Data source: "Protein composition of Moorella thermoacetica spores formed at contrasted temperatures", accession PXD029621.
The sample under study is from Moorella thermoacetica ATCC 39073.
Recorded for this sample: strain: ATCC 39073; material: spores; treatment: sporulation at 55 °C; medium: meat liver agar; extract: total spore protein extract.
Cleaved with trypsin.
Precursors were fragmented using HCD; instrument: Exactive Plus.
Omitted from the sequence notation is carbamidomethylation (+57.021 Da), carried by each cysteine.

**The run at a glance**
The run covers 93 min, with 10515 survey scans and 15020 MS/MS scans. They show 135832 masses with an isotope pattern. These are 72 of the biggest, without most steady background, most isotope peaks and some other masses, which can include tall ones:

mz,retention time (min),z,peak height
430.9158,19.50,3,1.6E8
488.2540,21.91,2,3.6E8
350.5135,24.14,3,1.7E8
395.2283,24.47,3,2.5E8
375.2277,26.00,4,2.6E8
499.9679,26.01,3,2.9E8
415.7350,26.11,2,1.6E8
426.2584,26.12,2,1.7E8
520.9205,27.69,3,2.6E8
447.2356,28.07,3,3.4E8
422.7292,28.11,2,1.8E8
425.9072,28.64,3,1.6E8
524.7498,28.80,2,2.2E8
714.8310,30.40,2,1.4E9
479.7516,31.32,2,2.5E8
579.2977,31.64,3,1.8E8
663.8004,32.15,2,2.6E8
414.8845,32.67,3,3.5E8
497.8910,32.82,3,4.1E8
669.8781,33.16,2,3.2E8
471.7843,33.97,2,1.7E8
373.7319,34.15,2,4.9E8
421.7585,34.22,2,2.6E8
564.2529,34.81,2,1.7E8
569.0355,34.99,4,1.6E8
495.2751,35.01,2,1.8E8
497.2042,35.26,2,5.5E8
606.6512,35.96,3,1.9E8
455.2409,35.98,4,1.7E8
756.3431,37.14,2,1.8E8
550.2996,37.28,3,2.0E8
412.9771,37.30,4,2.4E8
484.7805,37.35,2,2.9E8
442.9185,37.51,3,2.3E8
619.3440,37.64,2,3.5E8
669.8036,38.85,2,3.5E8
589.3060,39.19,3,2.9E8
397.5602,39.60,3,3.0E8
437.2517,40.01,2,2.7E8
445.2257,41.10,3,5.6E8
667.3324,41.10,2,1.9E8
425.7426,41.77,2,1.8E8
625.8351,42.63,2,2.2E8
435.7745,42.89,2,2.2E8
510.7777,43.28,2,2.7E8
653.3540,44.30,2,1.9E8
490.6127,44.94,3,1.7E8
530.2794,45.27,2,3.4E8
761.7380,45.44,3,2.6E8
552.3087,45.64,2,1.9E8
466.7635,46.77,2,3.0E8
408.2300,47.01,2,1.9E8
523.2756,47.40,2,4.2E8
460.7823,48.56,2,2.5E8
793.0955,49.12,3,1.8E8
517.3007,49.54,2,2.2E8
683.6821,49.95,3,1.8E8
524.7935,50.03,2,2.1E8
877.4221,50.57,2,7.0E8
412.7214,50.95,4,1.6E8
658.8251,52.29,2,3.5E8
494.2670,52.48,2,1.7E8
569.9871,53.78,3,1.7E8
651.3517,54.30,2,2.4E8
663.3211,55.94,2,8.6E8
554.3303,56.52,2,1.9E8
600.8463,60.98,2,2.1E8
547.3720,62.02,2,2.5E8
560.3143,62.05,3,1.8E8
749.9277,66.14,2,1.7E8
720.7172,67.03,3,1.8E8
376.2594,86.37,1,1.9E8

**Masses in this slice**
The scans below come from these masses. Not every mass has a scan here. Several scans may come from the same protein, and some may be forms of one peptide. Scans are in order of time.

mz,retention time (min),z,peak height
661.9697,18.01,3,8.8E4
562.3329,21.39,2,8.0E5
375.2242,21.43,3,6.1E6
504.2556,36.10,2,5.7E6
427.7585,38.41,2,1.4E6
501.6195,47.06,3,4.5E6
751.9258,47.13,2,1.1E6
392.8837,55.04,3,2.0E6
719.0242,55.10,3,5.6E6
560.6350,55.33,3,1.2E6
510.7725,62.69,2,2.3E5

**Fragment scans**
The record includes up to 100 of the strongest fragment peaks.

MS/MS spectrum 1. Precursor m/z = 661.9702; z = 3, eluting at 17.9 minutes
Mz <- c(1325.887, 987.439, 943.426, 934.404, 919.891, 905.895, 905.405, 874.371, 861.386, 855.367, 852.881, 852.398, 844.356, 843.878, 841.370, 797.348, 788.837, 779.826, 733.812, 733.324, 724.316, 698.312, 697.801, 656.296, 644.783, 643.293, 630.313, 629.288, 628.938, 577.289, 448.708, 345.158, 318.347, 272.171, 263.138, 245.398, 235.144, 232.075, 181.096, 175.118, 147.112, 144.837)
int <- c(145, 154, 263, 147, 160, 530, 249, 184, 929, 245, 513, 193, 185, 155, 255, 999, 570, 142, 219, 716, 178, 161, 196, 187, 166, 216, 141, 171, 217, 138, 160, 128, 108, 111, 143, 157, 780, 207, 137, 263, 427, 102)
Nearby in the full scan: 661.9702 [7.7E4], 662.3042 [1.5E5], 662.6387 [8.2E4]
Peak annotations: none
Matches: unknown

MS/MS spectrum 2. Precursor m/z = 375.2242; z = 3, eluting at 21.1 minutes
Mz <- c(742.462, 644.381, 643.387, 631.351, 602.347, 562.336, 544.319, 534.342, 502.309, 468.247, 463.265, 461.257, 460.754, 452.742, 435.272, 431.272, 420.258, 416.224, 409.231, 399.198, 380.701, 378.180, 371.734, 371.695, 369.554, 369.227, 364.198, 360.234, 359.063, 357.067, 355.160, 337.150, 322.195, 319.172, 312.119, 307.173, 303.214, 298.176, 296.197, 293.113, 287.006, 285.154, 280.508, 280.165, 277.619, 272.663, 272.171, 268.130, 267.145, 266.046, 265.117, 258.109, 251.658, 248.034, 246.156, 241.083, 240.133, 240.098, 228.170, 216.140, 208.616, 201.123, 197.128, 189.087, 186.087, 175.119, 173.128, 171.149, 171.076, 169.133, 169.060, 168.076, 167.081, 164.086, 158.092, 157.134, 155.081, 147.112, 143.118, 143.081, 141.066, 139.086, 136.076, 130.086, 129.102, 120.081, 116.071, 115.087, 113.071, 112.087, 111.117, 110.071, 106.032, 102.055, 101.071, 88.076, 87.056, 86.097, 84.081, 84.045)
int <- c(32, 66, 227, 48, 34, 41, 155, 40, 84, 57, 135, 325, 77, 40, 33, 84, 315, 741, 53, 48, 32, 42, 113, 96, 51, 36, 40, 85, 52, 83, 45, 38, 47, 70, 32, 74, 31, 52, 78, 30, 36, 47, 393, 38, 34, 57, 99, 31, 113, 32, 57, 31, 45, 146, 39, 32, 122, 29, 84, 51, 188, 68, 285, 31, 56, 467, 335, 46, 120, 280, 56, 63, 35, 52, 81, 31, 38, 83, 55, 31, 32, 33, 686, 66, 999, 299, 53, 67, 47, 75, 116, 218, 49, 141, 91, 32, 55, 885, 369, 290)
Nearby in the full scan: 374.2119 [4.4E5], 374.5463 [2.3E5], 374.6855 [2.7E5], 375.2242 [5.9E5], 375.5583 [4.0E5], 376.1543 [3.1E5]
Peak annotations: 175.119: y1 | 319.172: y3 | 416.224: y4 | 208.616: y4^2+ | 544.319: y5 | 272.663: y5^2+ | 643.387: y6 | 322.195: y6^2+ | 742.462: y7 | 371.734: y7^2+ | 420.258: y8^2+ | 280.508: y8^3+ | 186.087: b2 | 285.154: b3 | 399.198: y4-NH3 | 168.076: b2-H2O | 169.060: b2-NH3 | 267.145: b3-H2O | 268.130: b3-NH3 | 364.198: b4-H2O | 463.265: b5-H2O | 562.336: b6-H2O | 101.071: a1 | 158.092: a2 | 296.197: VPV internal | 84.045: imm Q-NH3 | 84.081: imm K-NH3 | 112.087: imm R-NH3
Matches:
1. QGVPVVKPGSR, firm, 99%
From: Orotate phosphoribosyltransferase (pyrE, Q2RGM1)

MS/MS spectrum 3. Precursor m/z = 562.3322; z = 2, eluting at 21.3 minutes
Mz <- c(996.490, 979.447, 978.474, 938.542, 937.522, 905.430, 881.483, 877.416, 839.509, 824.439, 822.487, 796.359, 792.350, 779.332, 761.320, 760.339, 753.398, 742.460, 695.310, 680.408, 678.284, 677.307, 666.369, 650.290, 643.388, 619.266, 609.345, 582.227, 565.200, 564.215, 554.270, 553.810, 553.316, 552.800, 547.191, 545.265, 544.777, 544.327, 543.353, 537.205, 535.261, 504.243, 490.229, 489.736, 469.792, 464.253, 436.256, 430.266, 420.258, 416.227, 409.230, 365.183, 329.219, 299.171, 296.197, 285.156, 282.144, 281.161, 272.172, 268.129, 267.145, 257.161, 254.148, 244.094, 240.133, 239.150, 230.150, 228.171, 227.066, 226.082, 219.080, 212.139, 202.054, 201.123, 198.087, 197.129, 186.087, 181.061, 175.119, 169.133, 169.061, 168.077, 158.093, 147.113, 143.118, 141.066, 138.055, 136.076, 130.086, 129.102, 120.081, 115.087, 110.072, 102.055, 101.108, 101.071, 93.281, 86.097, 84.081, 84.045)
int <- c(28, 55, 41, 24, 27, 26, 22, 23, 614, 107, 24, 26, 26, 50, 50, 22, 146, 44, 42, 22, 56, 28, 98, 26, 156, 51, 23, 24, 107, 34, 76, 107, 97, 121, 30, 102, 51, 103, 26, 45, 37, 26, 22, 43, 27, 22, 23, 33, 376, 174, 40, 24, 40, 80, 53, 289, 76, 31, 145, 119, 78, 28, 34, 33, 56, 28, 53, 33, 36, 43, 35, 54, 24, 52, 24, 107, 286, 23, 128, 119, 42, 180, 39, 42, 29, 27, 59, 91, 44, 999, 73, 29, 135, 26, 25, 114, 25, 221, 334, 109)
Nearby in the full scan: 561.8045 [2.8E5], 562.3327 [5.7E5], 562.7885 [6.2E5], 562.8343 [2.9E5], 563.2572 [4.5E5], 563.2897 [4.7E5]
Same neutral mass as scan 2, in a different charge state and at about the same time. The peaks in common include scan 2's b2, b3, y1, y4, y6, y7 and y8^2+.
Peak annotations: 175.119: y1 | 416.227: y4 | 643.388: y6 | 742.460: y7 | 839.509: y8 | 420.258: y8^2+ | 469.792: y9^2+ | 186.087: b2 | 285.156: b3 | 822.487: y8-NH3 | 168.077: b2-H2O | 169.061: b2-NH3 | 267.145: b3-H2O | 268.129: b3-NH3 | 365.183: b4-NH3 | 464.253: b5-NH3 | 101.071: a1 | 158.093: a2 | 257.161: a3 | 254.148: GVP internal | 296.197: VPV internal | 84.045: imm Q-NH3 | 84.081: imm K-NH3 | 101.108: imm K
Matches:
1. QGVPVVKPGSR, firm, 99%
From: Orotate phosphoribosyltransferase (pyrE, Q2RGM1)

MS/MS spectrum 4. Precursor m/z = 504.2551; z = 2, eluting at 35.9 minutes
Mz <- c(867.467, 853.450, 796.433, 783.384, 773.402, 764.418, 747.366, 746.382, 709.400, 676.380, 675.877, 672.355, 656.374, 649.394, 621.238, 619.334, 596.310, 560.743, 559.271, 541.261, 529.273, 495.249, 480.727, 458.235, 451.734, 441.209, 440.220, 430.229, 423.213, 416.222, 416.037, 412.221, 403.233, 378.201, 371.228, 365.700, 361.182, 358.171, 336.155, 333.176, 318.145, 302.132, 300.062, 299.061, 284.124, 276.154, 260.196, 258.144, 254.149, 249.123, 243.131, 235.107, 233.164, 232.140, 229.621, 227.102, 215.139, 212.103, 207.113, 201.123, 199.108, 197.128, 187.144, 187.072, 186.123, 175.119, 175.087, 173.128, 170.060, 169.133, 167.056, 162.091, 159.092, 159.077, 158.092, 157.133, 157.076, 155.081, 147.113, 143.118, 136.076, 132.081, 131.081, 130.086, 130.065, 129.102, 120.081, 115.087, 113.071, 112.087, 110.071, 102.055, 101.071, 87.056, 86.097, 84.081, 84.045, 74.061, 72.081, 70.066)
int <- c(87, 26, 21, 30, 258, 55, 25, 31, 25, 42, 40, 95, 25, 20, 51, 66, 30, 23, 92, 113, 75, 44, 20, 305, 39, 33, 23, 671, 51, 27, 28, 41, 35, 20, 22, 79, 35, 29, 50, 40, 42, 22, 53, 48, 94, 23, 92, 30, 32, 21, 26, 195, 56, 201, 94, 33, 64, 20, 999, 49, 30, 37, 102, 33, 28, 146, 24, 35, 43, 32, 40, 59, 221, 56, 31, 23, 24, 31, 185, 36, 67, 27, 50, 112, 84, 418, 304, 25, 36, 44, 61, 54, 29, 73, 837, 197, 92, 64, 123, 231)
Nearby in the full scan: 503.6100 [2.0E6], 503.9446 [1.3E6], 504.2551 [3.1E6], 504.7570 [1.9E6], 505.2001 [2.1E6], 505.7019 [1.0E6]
Peak annotations: 147.113: y1 | 276.154: y2 | 333.176: y3 | 430.229: y4 | 559.271: y5 | 672.355: y6 | 773.402: y7 | 235.107: b2 | 336.155: b3 | 129.102: y1-H2O | 130.086: y1-NH3 | 258.144: y2-H2O | 412.221: y4-H2O | 541.261: y5-H2O | 378.201: y7-H2O^2+ | 451.734: y8-H2O^2+ | 318.145: b3-H2O | 207.113: a2 | 495.249: p-H2O^2+ | 155.081: PG internal | 159.077: GE-CO internal | 187.072: GE internal | 187.144: TL-CO internal | 197.128: TL-H2O internal | 199.108: EP-CO internal | 215.139: TL internal | 227.102: EP internal | 249.123: FT internal | 284.124: EPG internal | 70.066: imm P | 74.061: imm T | 84.045: imm E-H2O | 84.081: imm K-NH3 | 86.097: imm L/I | 102.055: imm E | 120.081: imm F
Matches:
1. SFTLEPGEK, firm, 99%
From: Orotate phosphoribosyltransferase (pyrE, Q2RGM1)

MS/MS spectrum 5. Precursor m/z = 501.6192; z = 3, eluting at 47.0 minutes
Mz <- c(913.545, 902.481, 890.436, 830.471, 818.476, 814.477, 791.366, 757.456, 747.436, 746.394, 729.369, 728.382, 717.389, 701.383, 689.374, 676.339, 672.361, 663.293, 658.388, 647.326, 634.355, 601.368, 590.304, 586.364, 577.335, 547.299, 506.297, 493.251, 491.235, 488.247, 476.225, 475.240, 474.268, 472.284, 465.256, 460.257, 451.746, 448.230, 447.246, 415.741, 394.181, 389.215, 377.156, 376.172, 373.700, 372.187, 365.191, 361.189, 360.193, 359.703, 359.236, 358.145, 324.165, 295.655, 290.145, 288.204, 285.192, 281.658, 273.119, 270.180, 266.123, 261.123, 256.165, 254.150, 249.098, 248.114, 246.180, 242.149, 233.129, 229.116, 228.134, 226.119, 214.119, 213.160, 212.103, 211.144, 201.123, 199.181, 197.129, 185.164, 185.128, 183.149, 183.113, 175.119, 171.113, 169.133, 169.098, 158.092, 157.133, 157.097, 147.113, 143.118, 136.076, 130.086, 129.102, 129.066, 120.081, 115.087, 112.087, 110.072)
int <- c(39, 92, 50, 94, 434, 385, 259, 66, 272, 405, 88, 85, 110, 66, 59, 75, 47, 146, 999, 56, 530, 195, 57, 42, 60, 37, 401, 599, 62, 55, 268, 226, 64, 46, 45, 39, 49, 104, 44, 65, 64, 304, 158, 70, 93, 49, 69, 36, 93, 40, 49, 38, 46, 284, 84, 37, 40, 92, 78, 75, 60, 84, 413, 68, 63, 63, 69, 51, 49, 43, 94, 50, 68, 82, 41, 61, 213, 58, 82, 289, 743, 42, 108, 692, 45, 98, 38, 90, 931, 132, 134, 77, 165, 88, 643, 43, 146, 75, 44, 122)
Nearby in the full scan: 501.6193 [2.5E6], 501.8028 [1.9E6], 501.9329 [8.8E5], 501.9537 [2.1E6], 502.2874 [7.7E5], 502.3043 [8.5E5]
Peak annotations: 175.119: y1 | 290.145: y2 | 389.215: y3 | 601.368: y5 | 658.388: y6 | 757.456: y7 | 814.477: y8 | 913.545: y9 | 266.123: b2 | 394.181: b4 | 493.251: b5 | 590.304: b6 | 295.655: b6^2+ | 689.374: b7 | 746.394: b8 | 373.700: b8^2+ | 902.481: b10 | 451.746: b10^2+ | 158.092: y1-NH3 | 273.119: y2-NH3 | 372.187: y3-NH3 | 248.114: b2-H2O | 249.098: b2-NH3 | 376.172: b4-H2O | 377.156: b4-NH3 | 475.240: b5-H2O | 476.225: b5-NH3 | 728.382: b8-H2O | 729.369: b8-NH3 | 365.191: b8-NH3^2+ | 465.256: a5 | 214.119: GVG internal | 228.134: GAV internal | 254.150: PVG internal | 270.180: GVL internal | 110.072: imm H | 112.087: imm R-NH3
Matches:
1. QHGAVPVGVGVLVDR, firm, 99%
From: Orotate phosphoribosyltransferase (pyrE, Q2RGM1)
Likely also present: ALALGAPYVK (2+, m/z 501.80): 147.113: y1 | 185.128: b2 | 246.180: y2 | 256.165: b3 | 506.297: y4 | 577.335: y5 | 634.355: y6 | 747.436: y7 | 818.476: y8

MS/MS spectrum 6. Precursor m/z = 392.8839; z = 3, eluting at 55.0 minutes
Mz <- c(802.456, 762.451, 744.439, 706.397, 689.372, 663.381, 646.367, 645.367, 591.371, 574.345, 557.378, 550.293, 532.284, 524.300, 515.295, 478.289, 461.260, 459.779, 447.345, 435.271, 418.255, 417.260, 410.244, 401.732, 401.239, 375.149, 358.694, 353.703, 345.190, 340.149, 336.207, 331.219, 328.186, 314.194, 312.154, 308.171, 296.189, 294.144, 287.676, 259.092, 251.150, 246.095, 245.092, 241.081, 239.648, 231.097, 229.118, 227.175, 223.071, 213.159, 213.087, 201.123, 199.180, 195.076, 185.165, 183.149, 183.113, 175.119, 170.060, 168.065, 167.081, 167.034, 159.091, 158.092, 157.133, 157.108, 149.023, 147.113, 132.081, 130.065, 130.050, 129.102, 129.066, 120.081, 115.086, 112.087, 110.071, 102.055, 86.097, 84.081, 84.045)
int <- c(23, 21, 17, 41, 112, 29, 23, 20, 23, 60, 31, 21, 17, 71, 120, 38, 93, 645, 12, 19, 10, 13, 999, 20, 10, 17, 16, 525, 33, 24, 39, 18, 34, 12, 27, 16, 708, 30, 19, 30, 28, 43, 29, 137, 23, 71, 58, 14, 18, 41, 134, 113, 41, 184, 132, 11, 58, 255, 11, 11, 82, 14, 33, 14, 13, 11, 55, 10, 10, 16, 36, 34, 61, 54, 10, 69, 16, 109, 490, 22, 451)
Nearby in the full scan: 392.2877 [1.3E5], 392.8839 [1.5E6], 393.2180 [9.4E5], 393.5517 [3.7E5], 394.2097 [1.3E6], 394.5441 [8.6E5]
Peak annotations: 175.119: y1 | 331.219: y2 | 478.289: y3 | 239.648: y3^2+ | 591.371: y4 | 296.189: y4^2+ | 706.397: y5 | 353.703: y5^2+ | 410.244: y6^2+ | 459.779: y7^2+ | 524.300: y8^2+ | 259.092: b2 | 157.108: y1-H2O | 158.092: y1-NH3 | 314.194: y2-NH3 | 461.260: y3-NH3 | 574.345: y4-NH3 | 287.676: y4-NH3^2+ | 689.372: y5-NH3 | 345.190: y5-NH3^2+ | 802.456: y6-NH3 | 401.239: y6-H2O^2+ | 401.732: y6-NH3^2+ | 515.295: y8-H2O^2+ | 241.081: b2-H2O | 340.149: b3-H2O | 102.055: a1 | 231.097: a2 | 185.165: VL-CO internal | 201.123: EV-CO internal | 213.159: VL internal | 229.118: EV internal | 328.186: VLD internal | 417.260: IFR internal | 532.284: DIFR internal | 84.045: imm E-H2O | 86.097: imm L/I | 112.087: imm R-NH3 | 120.081: imm F
Matches:
1. EEVLDIFRR, firm, 99%
From: Orotate phosphoribosyltransferase (pyrE, Q2RGM1)

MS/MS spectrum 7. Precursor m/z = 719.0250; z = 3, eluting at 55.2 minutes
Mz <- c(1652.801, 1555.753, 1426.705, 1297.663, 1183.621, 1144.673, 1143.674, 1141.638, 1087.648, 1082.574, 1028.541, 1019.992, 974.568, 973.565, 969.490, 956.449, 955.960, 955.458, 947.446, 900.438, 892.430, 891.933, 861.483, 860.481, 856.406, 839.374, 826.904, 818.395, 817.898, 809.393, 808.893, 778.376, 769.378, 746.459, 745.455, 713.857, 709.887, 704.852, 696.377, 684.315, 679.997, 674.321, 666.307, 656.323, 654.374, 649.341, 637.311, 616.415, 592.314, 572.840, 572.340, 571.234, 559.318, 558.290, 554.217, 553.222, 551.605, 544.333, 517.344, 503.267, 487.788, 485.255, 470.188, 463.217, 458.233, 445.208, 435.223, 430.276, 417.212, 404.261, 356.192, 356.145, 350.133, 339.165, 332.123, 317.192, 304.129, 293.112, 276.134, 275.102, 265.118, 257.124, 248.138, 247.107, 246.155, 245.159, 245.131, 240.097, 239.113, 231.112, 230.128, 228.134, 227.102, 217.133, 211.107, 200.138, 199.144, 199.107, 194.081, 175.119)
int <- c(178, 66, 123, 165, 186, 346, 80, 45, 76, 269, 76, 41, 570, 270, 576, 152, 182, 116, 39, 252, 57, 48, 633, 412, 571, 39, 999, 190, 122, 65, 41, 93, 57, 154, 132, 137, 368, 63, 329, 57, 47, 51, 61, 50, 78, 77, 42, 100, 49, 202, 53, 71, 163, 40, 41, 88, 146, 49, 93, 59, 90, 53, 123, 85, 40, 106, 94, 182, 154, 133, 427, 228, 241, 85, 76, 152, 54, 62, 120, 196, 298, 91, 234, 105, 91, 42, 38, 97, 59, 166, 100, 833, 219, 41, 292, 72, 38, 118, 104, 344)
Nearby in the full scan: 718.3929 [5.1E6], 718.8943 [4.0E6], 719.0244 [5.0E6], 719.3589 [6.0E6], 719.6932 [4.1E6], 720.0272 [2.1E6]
Peak annotations: 175.119: y1 | 246.155: y2 | 317.192: y3 | 430.276: y4 | 559.318: y5 | 696.377: y6 | 856.406: y7 | 969.490: y8 | 1082.574: y9 | 1183.621: y10 | 592.314: y10^2+ | 1297.663: y11 | 649.341: y11^2+ | 1426.705: y12 | 713.857: y12^2+ | 1555.753: y13 | 778.376: y13^2+ | 1652.801: y14 | 826.904: y14^2+ | 900.438: y15^2+ | 228.134: b2 | 356.192: b3 | 955.458: b16^2+ | 839.374: y7-NH3 | 704.852: y12-H2O^2+ | 769.378: y13-H2O^2+ | 817.898: y14-H2O^2+ | 818.395: y14-NH3^2+ | 891.933: y15-NH3^2+ | 955.960: y16-NH3^2+ | 1019.992: y17-NH3^2+ | 211.107: b2-NH3 | 339.165: b3-NH3 | 200.138: a2 | 199.107: PE-CO internal | 227.102: PE internal | 248.138: QF-CO internal | 257.124: QQ internal | 276.134: QF internal | 356.145: PEE internal | 470.188: PEEN internal | 571.234: PEENT internal | 684.315: PEENTL internal | 892.430: y15-NH3^2+ 13C
Matches:
1. VQQFPEENTLLCHELAAR, firm, 99%
From: Orotate phosphoribosyltransferase (pyrE, Q2RGM1)
Likely also present: EYGLIDEVITKR (2+, m/z 718.39): 293.112: b2 | 350.133: b3 | 404.261: y3 | 463.217: b4 | 517.344: y4 | 616.415: y5 | 745.455: y6 | 860.481: y7 | 973.565: y8 | 1143.674: y10

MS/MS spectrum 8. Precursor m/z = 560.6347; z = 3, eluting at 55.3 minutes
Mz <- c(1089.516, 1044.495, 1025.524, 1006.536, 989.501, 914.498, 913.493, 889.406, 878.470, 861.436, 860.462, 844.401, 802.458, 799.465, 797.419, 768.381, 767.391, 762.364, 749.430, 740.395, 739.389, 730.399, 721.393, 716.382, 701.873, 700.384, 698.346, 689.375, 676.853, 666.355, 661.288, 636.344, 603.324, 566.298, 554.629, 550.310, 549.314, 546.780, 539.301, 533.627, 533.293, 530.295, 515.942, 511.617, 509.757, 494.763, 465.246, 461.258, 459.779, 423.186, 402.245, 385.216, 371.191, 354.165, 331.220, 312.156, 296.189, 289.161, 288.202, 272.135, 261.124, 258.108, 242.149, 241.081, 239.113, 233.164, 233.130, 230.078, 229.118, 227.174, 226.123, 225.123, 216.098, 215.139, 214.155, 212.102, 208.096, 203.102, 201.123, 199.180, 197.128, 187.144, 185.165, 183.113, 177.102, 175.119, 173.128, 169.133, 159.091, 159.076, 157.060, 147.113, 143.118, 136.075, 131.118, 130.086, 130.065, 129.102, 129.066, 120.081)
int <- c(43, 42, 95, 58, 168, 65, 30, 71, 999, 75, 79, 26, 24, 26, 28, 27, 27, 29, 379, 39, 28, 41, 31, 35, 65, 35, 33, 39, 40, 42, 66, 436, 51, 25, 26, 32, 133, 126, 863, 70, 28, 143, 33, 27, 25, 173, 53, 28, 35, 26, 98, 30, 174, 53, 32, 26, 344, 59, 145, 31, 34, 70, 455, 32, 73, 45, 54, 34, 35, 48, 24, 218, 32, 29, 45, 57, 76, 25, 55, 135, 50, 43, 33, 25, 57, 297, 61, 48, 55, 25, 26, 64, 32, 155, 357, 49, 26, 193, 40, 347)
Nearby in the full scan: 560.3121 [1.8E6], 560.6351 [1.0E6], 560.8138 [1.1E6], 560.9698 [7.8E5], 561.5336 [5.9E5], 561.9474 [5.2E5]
Against scan 6, the neutral mass is about 503.25 Da heavier. Recurring here: that scan's y1, y2, y4^2+ and y7^2+.
Peak annotations: 175.119: y1 | 331.220: y2 | 296.189: y4^2+ | 459.779: y7^2+ | 261.124: b2 | 1089.516: b9 | 461.258: y3-NH3 | 689.375: y5-NH3 | 802.458: y6-NH3 | 701.873: y11-NH3^2+ | 197.128: b2-CH4SO | 698.346: b6-CH4SO | 797.419: b7-CH4SO | 1025.524: b9-CH4SO | 233.130: a2 | 539.301: p-CH4SO^3+ | 554.629: p-H2O^3+ | 120.081: imm F
Matches:
1. M(+15.99)LSREEVLDIFRR, tentative, 50%
2. something unlisted, tentative, 50%
From: Orotate phosphoribosyltransferase (pyrE, Q2RGM1), if the peptide is right

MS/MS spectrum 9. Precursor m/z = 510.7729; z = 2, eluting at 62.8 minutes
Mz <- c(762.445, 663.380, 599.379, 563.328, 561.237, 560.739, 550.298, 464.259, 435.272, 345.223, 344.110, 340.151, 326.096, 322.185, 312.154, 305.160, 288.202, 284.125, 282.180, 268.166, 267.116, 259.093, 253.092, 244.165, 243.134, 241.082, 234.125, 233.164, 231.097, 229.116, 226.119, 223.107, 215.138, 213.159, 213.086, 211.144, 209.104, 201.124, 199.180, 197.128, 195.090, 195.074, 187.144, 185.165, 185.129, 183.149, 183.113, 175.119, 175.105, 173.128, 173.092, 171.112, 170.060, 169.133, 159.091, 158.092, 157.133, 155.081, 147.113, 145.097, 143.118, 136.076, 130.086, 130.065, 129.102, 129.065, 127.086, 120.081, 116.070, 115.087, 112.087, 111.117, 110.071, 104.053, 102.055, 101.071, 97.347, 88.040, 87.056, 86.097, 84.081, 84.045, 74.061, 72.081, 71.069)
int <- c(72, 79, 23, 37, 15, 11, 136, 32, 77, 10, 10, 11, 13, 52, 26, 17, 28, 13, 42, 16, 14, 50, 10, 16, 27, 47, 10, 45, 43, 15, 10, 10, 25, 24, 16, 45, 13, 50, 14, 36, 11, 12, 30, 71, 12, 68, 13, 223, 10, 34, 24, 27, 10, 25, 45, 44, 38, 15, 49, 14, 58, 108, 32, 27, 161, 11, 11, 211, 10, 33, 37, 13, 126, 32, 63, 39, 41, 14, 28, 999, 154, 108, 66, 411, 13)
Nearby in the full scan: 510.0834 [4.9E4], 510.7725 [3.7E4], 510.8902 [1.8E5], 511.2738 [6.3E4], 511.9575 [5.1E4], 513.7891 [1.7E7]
Against scan 6, the neutral mass is about 156.10 Da lighter. Shared peaks include scan 6's b2 and y1. Shifted by that mass: scan 6's y3 to 322.185 (y2 here), y4 to 435.272 (y3 here), y5 to 550.298 (y4 here).
Peak annotations: 175.119: y1 | 322.185: y2 | 435.272: y3 | 550.298: y4 | 663.380: y5 | 762.445: y6 | 259.093: b2 | 158.092: y1-NH3 | 305.160: y2-NH3 | 241.082: b2-H2O | 340.151: b3-H2O | 102.055: a1 | 231.097: a2 | 185.165: VL-CO internal | 201.124: EV-CO internal | 213.159: VL internal | 229.116: EV internal | 72.081: imm V | 84.045: imm E-H2O | 86.097: imm L/I | 88.040: imm D | 112.087: imm R-NH3 | 120.081: imm F
Matches:
1. EEVLDIFR, firm, 99%
From: Orotate phosphoribosyltransferase (pyrE, Q2RGM1)

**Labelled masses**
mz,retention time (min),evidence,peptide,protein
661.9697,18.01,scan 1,no label,-
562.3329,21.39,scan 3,QGVPVVKPGSR,pyrE
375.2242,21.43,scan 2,QGVPVVKPGSR,pyrE
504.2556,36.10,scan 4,SFTLEPGEK,pyrE
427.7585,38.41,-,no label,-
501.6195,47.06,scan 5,QHGAVPVGVGVLVDR,pyrE
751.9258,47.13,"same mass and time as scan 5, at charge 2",QHGAVPVGVGVLVDR,pyrE
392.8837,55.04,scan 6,EEVLDIFRR,pyrE
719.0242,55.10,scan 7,VQQFPEENTLLCHELAAR,pyrE
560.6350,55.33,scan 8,M(+15.99)LSREEVLDIFRR (uncertain),"pyrE, if the peptide is right"
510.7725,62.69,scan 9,EEVLDIFR,pyrE

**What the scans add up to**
- Scans 2, 3, 4, 5, 6, 7 and 9: 6 peptides of Orotate phosphoribosyltransferase (pyrE, Q2RGM1). These scans cover residues 5-13, 39-56, 102-110, 133-147 and 179-189 of its 193 residues. Scan 8 may belong here too.